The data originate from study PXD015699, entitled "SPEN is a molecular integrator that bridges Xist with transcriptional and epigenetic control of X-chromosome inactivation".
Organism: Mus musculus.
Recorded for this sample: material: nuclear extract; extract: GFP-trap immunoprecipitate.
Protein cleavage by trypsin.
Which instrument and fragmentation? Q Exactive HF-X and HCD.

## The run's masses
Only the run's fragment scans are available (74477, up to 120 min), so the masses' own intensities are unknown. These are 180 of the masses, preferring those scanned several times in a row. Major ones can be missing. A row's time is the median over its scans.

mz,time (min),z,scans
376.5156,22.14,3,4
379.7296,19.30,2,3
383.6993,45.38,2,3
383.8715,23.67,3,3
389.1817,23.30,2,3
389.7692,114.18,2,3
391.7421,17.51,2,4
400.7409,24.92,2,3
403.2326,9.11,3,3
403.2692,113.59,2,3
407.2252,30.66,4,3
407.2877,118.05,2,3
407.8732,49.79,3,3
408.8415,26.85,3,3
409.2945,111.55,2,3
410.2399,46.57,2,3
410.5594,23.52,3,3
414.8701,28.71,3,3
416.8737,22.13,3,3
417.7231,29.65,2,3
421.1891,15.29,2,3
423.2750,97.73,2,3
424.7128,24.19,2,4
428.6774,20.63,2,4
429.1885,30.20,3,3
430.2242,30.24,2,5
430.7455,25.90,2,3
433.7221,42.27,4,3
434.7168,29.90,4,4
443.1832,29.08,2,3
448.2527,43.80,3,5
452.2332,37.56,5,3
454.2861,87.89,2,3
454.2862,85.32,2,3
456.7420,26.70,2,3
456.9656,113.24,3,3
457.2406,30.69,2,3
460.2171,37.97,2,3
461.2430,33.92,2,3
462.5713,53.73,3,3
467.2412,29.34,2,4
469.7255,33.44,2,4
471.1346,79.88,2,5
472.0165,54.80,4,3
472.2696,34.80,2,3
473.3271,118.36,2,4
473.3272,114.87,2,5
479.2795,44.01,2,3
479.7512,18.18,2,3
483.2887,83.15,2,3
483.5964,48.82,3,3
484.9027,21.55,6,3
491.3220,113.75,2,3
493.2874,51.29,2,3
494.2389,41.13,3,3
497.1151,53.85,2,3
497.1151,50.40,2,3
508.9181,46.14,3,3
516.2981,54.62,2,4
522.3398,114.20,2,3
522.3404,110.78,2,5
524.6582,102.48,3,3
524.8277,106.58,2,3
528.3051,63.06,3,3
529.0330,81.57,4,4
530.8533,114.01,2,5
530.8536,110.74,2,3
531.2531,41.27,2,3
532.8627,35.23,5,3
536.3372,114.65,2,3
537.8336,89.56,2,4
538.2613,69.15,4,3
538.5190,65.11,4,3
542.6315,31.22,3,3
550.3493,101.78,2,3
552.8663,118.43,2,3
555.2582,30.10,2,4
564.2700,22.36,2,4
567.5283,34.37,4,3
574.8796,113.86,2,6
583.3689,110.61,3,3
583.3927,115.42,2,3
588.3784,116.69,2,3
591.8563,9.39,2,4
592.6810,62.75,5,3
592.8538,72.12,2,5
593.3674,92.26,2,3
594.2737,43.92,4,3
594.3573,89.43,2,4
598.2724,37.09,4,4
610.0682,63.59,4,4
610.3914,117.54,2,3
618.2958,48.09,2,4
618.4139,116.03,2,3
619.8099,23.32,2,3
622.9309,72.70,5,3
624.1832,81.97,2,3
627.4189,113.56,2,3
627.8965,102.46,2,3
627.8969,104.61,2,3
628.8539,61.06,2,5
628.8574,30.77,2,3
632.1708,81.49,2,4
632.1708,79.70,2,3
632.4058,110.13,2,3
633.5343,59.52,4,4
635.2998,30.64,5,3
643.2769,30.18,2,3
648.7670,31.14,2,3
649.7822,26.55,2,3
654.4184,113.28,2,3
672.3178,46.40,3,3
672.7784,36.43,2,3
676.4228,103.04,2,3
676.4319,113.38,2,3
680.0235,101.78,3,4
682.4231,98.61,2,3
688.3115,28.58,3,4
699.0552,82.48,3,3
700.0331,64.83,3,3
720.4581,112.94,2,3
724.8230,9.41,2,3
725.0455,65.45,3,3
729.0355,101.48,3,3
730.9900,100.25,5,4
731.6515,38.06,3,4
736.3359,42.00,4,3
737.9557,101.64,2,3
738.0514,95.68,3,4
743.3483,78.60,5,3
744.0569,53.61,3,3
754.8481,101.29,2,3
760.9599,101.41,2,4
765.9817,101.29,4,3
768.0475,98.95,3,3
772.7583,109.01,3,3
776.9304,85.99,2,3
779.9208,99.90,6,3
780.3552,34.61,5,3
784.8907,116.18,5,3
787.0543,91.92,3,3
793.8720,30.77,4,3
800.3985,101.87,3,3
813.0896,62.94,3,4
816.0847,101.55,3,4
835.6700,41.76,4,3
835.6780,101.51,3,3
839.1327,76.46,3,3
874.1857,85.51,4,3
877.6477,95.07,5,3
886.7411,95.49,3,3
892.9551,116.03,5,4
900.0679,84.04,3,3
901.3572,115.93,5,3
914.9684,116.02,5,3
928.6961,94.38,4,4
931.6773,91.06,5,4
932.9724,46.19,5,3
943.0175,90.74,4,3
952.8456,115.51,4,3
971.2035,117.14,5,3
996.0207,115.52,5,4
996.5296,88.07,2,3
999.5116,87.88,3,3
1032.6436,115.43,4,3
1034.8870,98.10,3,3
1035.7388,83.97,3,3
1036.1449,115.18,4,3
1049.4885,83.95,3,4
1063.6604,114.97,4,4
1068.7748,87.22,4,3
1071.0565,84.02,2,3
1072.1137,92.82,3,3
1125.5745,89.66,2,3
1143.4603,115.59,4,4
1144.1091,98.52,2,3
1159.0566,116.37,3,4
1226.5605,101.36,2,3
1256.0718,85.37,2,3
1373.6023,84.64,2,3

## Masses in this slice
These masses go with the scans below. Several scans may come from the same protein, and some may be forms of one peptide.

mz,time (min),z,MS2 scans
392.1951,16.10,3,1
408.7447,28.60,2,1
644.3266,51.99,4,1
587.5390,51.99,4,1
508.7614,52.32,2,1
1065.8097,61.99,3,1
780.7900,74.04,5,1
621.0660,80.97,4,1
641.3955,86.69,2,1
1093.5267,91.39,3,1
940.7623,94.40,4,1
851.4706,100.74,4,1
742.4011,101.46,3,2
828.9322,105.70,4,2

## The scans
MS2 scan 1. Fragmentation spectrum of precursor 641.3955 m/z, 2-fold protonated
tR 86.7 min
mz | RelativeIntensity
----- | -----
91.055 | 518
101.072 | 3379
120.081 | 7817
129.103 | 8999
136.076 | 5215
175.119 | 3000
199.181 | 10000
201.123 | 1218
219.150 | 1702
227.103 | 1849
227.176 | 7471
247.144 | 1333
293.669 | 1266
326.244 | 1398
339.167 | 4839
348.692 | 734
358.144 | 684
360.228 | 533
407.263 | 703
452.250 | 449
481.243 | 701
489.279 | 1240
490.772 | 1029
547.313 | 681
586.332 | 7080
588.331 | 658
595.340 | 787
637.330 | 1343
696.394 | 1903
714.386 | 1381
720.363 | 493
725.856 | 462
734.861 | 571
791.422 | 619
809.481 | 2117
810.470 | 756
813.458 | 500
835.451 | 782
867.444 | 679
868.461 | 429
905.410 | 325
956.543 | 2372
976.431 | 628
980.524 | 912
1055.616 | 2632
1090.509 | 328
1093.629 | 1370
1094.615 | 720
Interpreted peaks: y3+ +FIK (407.263), y5+ +ST (595.340), y6+ +T (696.394), y7+ +L (809.481), y8+ +F (956.543), y9+ +V (1055.616), b2+ +LI (227.176), b3+ +V (326.244), y1-H2O+ (129.103), a2+ (199.181), IVF internal (360.228), immonium F (120.081)
Best match: LIVFLTSTFIK (confidence 99%)

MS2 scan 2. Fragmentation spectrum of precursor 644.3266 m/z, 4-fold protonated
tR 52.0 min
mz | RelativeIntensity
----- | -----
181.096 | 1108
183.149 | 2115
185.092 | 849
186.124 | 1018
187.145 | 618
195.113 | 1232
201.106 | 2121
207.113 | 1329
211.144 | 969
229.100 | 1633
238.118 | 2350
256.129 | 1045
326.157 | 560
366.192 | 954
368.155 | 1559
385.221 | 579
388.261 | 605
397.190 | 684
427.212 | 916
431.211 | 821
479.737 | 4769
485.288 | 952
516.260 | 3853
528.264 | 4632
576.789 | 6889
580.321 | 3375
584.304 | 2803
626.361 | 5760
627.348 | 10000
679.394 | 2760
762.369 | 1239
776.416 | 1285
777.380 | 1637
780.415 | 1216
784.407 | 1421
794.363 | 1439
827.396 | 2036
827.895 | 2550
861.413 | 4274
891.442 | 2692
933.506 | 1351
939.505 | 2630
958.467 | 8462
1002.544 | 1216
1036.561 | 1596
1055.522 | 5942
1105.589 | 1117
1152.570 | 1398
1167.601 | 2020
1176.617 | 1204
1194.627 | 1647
Interpreted peaks: y7+ (861.413), y7++ (431.211), y8+ +P (958.467), y8++ (479.737), y9+ +P (1055.522), y9++ (528.264), y10+ +P (1152.570), y10++ (576.789), b2+ +MP (229.100), b3+ +P (326.157), b4+ +A (397.190), b12+ (1167.601), b12++ (584.304), a2+ (201.106), PS internal (185.092), PP internal (195.113), APS-H2O internal (238.118), APS internal (256.129)
Best match: MPPAPSHPVGPVPSAPPPPEQMQTK (confidence 90%)

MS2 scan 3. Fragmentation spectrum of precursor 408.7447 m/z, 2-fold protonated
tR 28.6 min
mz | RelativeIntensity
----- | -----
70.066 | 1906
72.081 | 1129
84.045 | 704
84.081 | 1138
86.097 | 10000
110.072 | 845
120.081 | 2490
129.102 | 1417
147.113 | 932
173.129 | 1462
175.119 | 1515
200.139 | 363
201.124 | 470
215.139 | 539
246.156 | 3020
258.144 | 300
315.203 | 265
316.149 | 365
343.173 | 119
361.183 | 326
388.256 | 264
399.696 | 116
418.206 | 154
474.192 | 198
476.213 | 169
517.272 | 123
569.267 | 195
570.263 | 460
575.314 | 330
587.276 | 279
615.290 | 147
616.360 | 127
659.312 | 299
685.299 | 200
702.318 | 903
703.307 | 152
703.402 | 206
Interpreted peaks: y1+ +K (147.113), y3+ +LQ (388.256), y6+ +SEV (703.402), b2+ +IS (201.124), y1-H2O+ (129.102), y2-NH3+ (258.144), a2+ (173.129), SEV internal (316.149), immonium V (72.081), immonium E-H2O (84.045), immonium K-NH3 (84.081), immonium L/I (86.097)
Best match: ISEVLQK (confidence 45%)

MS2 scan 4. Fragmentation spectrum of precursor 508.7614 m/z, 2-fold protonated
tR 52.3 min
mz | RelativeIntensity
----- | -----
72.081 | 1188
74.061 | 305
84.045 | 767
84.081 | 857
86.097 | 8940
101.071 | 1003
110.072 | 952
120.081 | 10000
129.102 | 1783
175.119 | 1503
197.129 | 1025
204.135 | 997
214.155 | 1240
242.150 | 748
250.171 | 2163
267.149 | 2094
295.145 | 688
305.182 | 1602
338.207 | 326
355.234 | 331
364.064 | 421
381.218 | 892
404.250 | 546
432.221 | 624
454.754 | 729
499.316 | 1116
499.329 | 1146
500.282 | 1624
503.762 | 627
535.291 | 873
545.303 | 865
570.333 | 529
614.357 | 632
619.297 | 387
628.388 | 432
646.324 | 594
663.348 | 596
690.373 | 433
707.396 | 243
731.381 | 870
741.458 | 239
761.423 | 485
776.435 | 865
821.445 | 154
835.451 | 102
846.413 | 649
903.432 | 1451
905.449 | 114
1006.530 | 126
Interpreted peaks: y1+ +R (175.119), y3+ +QE (432.221), y4+ +L (545.303), y5+ +W (731.381), y6+ +D (846.413), y7+ +G (903.432), immonium E-H2O (84.045), immonium L/I (86.097), immonium Q (101.071)
Best match: IGDWLQER (confidence 99%)
Likely co-fragmented peptide: QLLQMVTGK/2 at m/z 509.29, with y2+ (204.135), b2+ (242.150), y3+ (305.182), b3+ (355.234), y4+ (404.250), y5+ (535.291), y6+ (663.348), y7+ (776.435)

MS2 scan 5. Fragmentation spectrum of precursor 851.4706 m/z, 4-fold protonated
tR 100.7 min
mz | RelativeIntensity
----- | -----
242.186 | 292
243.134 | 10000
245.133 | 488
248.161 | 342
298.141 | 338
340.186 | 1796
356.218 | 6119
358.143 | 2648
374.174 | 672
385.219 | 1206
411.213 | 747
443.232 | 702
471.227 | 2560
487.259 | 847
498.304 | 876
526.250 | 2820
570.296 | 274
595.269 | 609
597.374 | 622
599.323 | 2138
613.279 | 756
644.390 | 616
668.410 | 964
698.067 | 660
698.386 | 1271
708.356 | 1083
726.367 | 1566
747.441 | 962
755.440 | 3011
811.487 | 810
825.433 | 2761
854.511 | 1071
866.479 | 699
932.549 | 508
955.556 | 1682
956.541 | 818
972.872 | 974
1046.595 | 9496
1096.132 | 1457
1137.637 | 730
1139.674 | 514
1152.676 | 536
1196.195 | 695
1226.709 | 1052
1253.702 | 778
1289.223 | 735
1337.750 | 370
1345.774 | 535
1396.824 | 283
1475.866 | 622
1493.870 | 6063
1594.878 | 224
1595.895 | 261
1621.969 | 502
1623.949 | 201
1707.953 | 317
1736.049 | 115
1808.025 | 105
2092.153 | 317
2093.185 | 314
Interpreted peaks: y2+ +TK (248.161), y3+ +H (385.219), y4+ +L (498.304), y5+ +V (597.374), y6+ +A (668.410), y7+ +S (755.440), y8+ +V (854.511), y9+ +T (955.556), y11+ +LA (1139.674), y12+ +S (1226.709), y14+ +GI (1396.824), y15+ +P (1493.870), y15++ (747.441), y16+ +K (1621.969), y16++ (811.487), y18++ +EI (932.549), y20++ +PM (1046.595), y20+++ (698.067), y21++ +V (1096.132), y22++ +L (1152.676), y23++ +S (1196.195), y24++ +D (1253.702), y25++ +A (1289.223), y26++ +L (1345.774), y28+++ +PE (972.872), b2+ +IE (243.134), b3+ +I (356.218), b4+ +M (487.259), y15-H2O+ (1475.866), IK internal (242.186), IM internal (245.133), PEL internal (340.186), MPE internal (358.143), EIM internal (374.174), EIMP internal (471.227), PELAD internal (526.250), PMEIK internal (599.323), PELADS internal (613.279)
Best match: IEIMPELADSLVPMEIKPGISLATVSAVLHTK (confidence 99%)

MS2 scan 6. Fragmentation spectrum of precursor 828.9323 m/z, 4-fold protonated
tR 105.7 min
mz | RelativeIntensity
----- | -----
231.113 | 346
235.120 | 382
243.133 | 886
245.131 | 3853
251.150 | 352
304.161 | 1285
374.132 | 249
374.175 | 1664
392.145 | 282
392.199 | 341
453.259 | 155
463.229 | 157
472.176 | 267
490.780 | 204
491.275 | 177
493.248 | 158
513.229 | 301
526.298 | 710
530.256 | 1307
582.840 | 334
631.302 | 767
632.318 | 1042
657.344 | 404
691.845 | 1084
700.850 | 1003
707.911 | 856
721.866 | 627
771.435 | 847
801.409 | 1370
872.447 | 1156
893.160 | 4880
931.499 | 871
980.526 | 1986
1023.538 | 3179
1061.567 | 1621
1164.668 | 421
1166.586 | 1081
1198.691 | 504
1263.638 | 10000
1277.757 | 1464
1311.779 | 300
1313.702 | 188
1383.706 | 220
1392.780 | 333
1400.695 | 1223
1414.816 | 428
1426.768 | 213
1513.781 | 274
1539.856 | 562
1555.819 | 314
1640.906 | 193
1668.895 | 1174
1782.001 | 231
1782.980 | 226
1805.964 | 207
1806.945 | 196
Interpreted peaks: y2+ +ER (304.161), y4+ +PE (530.256), y5+ +T (631.302), y7+ +GL (801.409), y8+ +A (872.447), y10+ +FF (1166.586), y11+ +P (1263.638), y11++ (632.318), y12+ +H (1400.695), y12++ (700.850), y13+ +L (1513.781), y24+++ (893.160), y25+++ +D (931.499), y26+++ +F (980.526), y27+++ +E (1023.538), b2+ +ML (245.131), b3+ +E (374.175), y4-NH3+ (513.229), y7-H2O++ (392.199), y12-H2O++ (691.845), b25-NH3++ (1383.706), HP internal (235.120), LE internal (243.133), LH internal (251.150), EFD-H2O internal (374.132), EFD internal (392.145), PAQR internal (453.259)
Best match: MLEFDPAQRITLAEALLHPFFAGLTPEER (confidence 90%)

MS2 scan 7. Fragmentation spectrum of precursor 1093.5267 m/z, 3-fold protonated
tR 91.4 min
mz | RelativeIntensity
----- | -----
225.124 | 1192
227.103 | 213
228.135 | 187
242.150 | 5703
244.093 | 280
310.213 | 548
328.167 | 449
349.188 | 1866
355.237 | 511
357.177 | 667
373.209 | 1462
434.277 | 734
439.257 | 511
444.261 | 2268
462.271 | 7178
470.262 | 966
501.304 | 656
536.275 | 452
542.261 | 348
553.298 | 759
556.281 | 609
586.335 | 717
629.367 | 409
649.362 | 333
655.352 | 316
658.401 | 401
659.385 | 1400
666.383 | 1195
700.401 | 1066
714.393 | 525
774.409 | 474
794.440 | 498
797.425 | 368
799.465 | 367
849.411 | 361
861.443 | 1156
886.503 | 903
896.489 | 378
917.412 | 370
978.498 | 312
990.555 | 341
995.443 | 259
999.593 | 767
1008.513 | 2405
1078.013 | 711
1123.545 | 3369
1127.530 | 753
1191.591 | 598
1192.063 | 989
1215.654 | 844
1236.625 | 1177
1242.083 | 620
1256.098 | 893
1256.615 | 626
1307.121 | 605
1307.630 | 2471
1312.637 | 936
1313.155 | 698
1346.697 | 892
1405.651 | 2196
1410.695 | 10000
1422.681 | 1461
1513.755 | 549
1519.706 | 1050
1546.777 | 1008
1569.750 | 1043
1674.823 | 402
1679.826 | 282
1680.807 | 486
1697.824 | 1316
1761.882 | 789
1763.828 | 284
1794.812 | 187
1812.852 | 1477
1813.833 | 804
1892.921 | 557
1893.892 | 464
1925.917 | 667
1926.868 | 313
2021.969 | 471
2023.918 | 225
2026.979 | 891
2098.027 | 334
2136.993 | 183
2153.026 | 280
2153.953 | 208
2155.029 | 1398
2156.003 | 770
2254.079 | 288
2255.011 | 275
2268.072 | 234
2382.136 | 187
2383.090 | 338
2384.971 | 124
Interpreted peaks: y3+ +PEK (373.209), y4+ +K (501.304), y5+ +Q (629.367), y6+ +A (700.401), y7+ +V (799.465), y8+ +S (886.503), y9+ +L (999.593), y11+ +TD (1215.654), y12+ +M (1346.697), y14+ +AE (1546.777), y15+ +Q (1674.823), y16+ +S (1761.882), y17+ +M (1892.921), y18+ +E (2021.969), y19+ +M (2153.026), y20+ +T (2254.079), y20++ (1127.530), y21+ +E (2383.090), y21++ (1192.063), y23++ +MV (1307.121), b2+ +LQ (242.150), b3+ +I (355.237), b4+ +D (470.262), b6+ +PV (666.383), b7+ +M (797.425), b8+ +V (896.489), b2-NH3+ (225.124), b6-NH3+ (649.362), b9-NH3+ (1008.513), QID internal (357.177), PVMVE internal (556.281)
Best match: LQIDPVMVETMEMSQAEMTDLSVAQKPEK (confidence 99%)

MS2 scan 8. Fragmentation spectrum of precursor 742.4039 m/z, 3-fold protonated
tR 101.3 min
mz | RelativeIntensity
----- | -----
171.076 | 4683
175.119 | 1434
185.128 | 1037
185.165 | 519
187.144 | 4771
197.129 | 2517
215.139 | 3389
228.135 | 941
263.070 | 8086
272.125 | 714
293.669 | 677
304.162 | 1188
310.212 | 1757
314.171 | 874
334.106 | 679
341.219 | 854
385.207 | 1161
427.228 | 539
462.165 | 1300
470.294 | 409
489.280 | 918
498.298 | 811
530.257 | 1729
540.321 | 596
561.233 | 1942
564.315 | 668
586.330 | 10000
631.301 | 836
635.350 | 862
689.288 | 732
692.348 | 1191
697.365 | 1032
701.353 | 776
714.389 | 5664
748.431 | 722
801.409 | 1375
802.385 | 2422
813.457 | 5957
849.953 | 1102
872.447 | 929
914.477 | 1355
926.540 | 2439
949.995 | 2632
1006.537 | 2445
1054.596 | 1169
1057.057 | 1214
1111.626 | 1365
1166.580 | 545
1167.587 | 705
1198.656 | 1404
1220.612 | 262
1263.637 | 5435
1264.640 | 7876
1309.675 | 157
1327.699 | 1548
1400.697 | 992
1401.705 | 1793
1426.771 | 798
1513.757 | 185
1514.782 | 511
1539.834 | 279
Compared with scan 6, the neutral mass is about 1087.51 Da lighter. Shared peaks include that scan's y2+, y4+, y5+, y7+, y8+, y10+, y11+ and y12+.
Interpreted peaks: y1+ +R (175.119), y2+ +E (304.162), y4+ +PE (530.257), y5+ +T (631.301), y7+ +GL (801.409), y8+ +A (872.447), y10+ +FF (1166.580), y11+ +P (1263.637), y12+ +H (1400.697), b2+ +IT (215.139), b2-H2O+ (197.129), b3-H2O+ (310.212), a2+ (187.144), AEA internal (272.125), LAE internal (314.171), LAEA internal (385.207), y10+ M+1 (1167.587), y11+ M+1 (1264.640)
Best match: ITLAEALLHPFFAGLTPEER (confidence 99%)

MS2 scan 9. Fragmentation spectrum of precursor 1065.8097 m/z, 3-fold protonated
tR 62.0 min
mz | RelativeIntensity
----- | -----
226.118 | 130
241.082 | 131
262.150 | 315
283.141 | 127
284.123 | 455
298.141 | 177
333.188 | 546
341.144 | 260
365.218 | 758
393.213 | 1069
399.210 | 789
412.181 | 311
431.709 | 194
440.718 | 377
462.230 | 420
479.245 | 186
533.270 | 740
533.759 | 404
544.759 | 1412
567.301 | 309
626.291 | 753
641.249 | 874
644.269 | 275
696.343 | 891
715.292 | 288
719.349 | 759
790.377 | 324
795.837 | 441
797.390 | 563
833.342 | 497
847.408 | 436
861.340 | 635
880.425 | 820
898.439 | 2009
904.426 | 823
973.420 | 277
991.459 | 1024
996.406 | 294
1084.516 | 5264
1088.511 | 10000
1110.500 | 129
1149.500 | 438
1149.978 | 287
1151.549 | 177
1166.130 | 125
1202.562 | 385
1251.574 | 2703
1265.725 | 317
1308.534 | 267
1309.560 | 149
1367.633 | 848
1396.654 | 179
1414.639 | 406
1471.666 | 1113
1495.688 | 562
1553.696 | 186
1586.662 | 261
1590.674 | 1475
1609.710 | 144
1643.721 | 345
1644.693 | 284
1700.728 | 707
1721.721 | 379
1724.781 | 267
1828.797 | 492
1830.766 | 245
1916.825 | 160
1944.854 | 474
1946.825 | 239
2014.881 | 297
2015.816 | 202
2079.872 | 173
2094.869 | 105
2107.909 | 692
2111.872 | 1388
Interpreted peaks: y2+ +SR (262.150), y3+ +A (333.188), y4+ +E (462.230), y5+ +A (533.270), y6+ +W (719.349), y7+ +A (790.377), y8+ +G (847.408), y9+ +G (904.426), y10+ +S (991.459), y11+ +P (1088.511), y11++ (544.759), y12+ +Y (1251.574), y12++ (626.291), y13+ +Y (1414.639), y14+ +G (1471.666), y16+ +GD (1643.721), y17+ +G (1700.728), y19+ +GA (1828.797), y23++ (1149.500), b5+ (399.210), b7+ +PA (567.301), b8+ +E (696.343), b9+ +T (797.390), b10+ +T (898.439), b11+ +W (1084.516), b14+ +PGE (1367.633), b16+ +GA (1495.688), b19+ +GGD (1724.781), b21+ +GY (1944.854), b22+ +Y (2107.909), y22-NH3+ (2094.869), b10-H2O+ (880.425), b10-H2O++ (440.718), b11-H2O++ (533.759), GAP internal (226.118), GGAP internal (283.141), PGE internal (284.123), PAE internal (298.141), PGEG internal (341.144), PGEGA internal (412.181)
Best match: GRGGAPAETTWPGEGAGGDGYYPSGGAWAEASR (confidence 99%)

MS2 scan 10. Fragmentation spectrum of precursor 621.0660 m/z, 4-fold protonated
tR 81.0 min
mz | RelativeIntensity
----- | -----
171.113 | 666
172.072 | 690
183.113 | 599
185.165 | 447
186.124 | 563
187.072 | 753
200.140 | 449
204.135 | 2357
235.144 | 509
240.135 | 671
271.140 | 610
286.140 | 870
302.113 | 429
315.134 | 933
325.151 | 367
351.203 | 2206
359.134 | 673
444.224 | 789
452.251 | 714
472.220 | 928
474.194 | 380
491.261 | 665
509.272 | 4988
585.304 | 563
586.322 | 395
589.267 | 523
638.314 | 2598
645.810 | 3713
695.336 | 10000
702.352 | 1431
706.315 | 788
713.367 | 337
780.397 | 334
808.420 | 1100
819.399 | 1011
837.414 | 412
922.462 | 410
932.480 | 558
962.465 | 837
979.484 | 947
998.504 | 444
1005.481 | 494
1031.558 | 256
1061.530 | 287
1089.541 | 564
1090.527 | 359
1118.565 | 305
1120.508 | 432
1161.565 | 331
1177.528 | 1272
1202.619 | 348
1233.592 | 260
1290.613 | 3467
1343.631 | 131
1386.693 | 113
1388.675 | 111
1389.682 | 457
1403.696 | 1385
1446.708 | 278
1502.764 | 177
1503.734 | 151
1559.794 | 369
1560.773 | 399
Interpreted peaks: y2+ +GK (204.135), y3+ +F (351.203), y4+ +T (452.251), y5+ +G (509.272), y6+ +E (638.314), y7+ +G (695.336), y8+ +L (808.420), y9+ +N (922.462), y10+ +G (979.484), b2+ +IG (171.113), b3+ +D (286.140), b4+ +W (472.220), b5+ +L (585.304), b6+ +Q (713.367), b8+ +ER (998.504), b9+ +Y (1161.565), b10+ +E (1290.613), b10++ (645.810), b11+ +I (1403.696), b11++ (702.352), b12+ +V (1502.764), b13+ +G (1559.794), b13++ (780.397), b14++ +N (837.414), y2-H2O+ (186.124), y5-H2O+ (491.261), y10-NH3+ (962.465), y11-NH3+ (1061.530), a4+ (444.224), GN internal (172.072), GE internal (187.072), VGN internal (271.140), DW internal (302.113), GDW internal (359.134)
Best match: IGDWLQERYEIVGNLGEGTFGK (confidence 99%)

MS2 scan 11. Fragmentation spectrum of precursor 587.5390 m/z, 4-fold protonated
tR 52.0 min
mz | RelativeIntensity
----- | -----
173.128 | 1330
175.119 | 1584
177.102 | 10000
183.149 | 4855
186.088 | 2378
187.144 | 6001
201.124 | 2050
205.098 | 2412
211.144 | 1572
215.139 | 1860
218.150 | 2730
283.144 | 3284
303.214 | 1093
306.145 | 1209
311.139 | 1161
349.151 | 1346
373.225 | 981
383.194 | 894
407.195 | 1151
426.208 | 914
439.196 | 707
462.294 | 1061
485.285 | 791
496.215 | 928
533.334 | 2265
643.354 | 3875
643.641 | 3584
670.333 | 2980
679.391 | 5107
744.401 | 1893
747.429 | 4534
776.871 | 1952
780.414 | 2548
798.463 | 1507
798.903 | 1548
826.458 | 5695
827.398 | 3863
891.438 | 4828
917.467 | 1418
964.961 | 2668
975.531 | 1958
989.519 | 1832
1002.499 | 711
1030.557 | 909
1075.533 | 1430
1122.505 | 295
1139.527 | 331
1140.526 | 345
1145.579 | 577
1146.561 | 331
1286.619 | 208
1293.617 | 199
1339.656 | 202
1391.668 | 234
Interpreted peaks: y3+ +MEK (407.195), y10+ (1286.619), y12++ +HE (776.871), y13++ +T (827.398), y14++ +Q (891.438), y15++ +F (964.961), y15+++ (643.641), y18++ +FTL (1145.579), b2+ +GF (205.098), b3+ +T (306.145), a2+ (177.102), QTHE internal (496.215)
Best match: GFTLFQTHENREHLVMMEK (confidence 99%)

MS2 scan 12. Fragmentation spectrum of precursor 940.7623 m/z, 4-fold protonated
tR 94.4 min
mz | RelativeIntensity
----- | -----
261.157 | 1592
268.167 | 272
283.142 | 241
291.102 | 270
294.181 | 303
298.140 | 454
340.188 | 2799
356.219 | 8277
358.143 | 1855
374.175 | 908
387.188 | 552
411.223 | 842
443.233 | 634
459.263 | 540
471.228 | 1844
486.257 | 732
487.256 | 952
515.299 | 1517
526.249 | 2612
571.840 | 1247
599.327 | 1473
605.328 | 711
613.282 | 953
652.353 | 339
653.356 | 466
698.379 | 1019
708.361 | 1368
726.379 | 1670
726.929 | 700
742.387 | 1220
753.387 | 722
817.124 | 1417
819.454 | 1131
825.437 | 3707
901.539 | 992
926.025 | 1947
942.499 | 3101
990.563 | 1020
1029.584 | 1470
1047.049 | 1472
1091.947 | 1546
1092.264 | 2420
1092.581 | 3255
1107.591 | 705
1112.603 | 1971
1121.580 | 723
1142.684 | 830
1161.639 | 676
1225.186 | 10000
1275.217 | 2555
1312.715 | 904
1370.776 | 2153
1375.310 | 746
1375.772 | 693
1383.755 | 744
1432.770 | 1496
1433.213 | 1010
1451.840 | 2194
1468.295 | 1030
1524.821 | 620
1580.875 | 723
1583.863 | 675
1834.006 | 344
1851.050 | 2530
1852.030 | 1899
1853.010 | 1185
Compared with scan 5, the neutral mass is about 357.17 Da heavier. Recurring here: that scan's b3+ and b4+. Moved by the same mass: that scan's y2+ to 605.328 (y5+ here), y3+ to 742.387 (y6+ here), y7+ to 1112.603 (y10+ here), y9+ to 1312.715 (y12+ here), y12+ to 1583.863 (y15+ here).
Interpreted peaks: y2+ +NK (261.157), y5+ +TKD (605.328), y6+ +H (742.387), y10+ (1112.603), y12+ +TV (1312.715), y13+ +A (1383.755), y15+ +SL (1583.863), y18+ +PGI (1851.050), y18++ (926.025), y23++ (1225.186), y23+++ (817.124), y31+++ (1091.947), b3+ +IEI (356.219), b4+ +M (487.256), y18-NH3+ (1834.006), a4+ (459.263), PGI internal (268.167), PEL internal (340.188), MPE internal (358.143), EIM internal (374.175), LADS internal (387.188), PELA internal (411.223), EIMP internal (471.228), PELAD internal (526.249), PMEIK internal (599.327), PELADS internal (613.282)
Best match: IEIMPELADSLVPMEIKPGISLATVSAVLHTKDNK (confidence 90%)

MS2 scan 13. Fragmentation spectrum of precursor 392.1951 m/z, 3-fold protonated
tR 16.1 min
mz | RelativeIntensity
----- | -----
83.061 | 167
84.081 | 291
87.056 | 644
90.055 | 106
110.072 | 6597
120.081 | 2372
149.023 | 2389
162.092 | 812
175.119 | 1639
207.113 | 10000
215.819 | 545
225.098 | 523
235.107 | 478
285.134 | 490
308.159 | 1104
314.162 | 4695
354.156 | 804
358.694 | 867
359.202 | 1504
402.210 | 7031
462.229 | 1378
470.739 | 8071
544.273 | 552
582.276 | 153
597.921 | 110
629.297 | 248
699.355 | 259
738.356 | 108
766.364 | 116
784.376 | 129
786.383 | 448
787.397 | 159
Interpreted peaks: y1+ +R (175.119), y3+ +PS (359.202), y6++ +SRN (358.694), y7++ +S (402.210), y8++ +H (470.739), y8+++ (314.162), y9++ +F (544.273), b2+ +SF (235.107), y6-NH3+ (699.355), y7-NH3+ (786.383), y8-NH3++ (462.229), b3-H2O+ (354.156), a2+ (207.113), HS internal (225.098), FH internal (285.134), immonium N (87.056), immonium H (110.072), immonium F (120.081)
Best match: SFHSSRNPSR (confidence 99%)

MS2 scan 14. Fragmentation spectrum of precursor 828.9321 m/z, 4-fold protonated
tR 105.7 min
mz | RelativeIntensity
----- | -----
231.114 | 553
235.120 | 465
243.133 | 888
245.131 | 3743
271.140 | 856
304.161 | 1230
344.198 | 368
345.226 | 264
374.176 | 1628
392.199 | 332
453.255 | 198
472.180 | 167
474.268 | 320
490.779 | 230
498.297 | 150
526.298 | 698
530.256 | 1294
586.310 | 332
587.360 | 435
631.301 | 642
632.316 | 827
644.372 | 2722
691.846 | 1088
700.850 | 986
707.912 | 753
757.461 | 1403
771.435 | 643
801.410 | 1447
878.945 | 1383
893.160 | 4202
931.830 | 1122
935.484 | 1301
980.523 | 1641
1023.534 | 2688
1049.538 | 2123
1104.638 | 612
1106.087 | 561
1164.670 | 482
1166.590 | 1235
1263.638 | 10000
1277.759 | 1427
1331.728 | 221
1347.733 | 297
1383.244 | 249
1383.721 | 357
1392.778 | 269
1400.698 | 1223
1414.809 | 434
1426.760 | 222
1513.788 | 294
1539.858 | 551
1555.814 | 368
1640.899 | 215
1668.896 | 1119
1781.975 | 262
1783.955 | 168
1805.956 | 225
The same precursor as scan 6 and at about the same time. Shared peaks include that scan's y11+, y11++, y12+, y12++, y13+, y24+++, y26+++ and y27+++.
Interpreted peaks: y2+ +ER (304.161), y4+ +PE (530.256), y5+ +T (631.301), y7+ +GL (801.410), y10+ +FFA (1166.590), y11+ +P (1263.638), y11++ (632.316), y12+ +H (1400.698), y12++ (700.850), y13+ +L (1513.788), y24+++ (893.160), y26+++ +FD (980.523), y27+++ +E (1023.534), b2+ +ML (245.131), b3+ +E (374.176), y7-H2O++ (392.199), y12-H2O++ (691.846), b25-H2O++ (1383.244), b25-NH3++ (1383.721), HP internal (235.120), LE internal (243.133), PAQR internal (453.255)
Best match: MLEFDPAQRITLAEALLHPFFAGLTPEER (confidence 90%)

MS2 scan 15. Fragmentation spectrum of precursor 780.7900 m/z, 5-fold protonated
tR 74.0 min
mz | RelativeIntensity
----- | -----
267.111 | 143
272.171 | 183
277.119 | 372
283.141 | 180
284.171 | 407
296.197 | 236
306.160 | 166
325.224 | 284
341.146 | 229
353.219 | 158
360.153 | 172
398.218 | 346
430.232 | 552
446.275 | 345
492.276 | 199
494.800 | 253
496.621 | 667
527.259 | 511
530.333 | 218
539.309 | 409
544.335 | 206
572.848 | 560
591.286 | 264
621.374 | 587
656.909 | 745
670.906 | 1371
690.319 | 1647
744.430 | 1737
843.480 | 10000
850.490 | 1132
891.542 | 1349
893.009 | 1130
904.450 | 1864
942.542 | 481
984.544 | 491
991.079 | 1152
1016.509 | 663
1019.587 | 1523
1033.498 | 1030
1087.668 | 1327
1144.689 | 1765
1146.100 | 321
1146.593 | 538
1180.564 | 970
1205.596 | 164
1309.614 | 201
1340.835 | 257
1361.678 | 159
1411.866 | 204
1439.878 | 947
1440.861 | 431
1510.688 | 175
Interpreted peaks: y2+ +HK (284.171), y5+ +YNE (690.319), y7+ +TL (904.450), y8+ +E (1033.498), y9+ +F (1180.564), y10+ +E (1309.614), y12+ +NS (1510.688), b3+ +FLH (398.218), b4+ +E (527.259), b19++ (1146.100), b19++ M+1 (1146.593)
Best match: FLHENQLTHTDLKPENILFVNSEFETLYNEHK (confidence 90%)

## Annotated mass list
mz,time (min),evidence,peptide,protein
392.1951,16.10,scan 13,SFHSSRNPSR,Clk3
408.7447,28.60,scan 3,ISEVLQK (only a guess),"Ckap4, if the peptide is right"
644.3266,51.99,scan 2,MPPAPSHPVGPVPSAPPPPEQMQTK,Sec24b
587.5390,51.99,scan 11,GFTLFQTHENREHLVMMEK,Clk3
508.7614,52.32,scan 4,IGDWLQER,Clk3
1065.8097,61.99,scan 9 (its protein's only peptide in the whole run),GRGGAPAETTWPGEGAGGDGYYPSGGAWAEASR,Bag4 (rests on one peptide)
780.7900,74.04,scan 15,FLHENQLTHTDLKPENILFVNSEFETLYNEHK,Clk3
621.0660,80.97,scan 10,IGDWLQERYEIVGNLGEGTFGK,Clk3
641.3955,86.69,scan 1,LIVFLTSTFIK,Dna2
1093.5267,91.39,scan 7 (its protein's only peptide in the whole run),LQIDPVMVETMEMSQAEMTDLSVAQKPEK,Zc3h14 (or a close relative) (rests on one peptide)
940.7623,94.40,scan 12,IEIMPELADSLVPMEIKPGISLATVSAVLHTKDNK,Ints9
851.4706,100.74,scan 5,IEIMPELADSLVPMEIKPGISLATVSAVLHTK,Ints9
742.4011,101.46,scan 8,ITLAEALLHPFFAGLTPEER,Clk3
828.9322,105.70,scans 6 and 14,MLEFDPAQRITLAEALLHPFFAGLTPEER,Clk3

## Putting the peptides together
- Scans 4, 6, 8, 10, 11, 13, 14 and 15: 7 peptides of Dual specificity protein kinase CLK3 (Clk3, O35492). These scans cover residues 148-169, 273-304, 370-388 and 452-490 of its 490 residues.
- Scans 5 and 12: 2 peptides of Integrator complex subunit 9 (Ints9, Q8K114). These scans cover residues 516-550 of its 658 residues.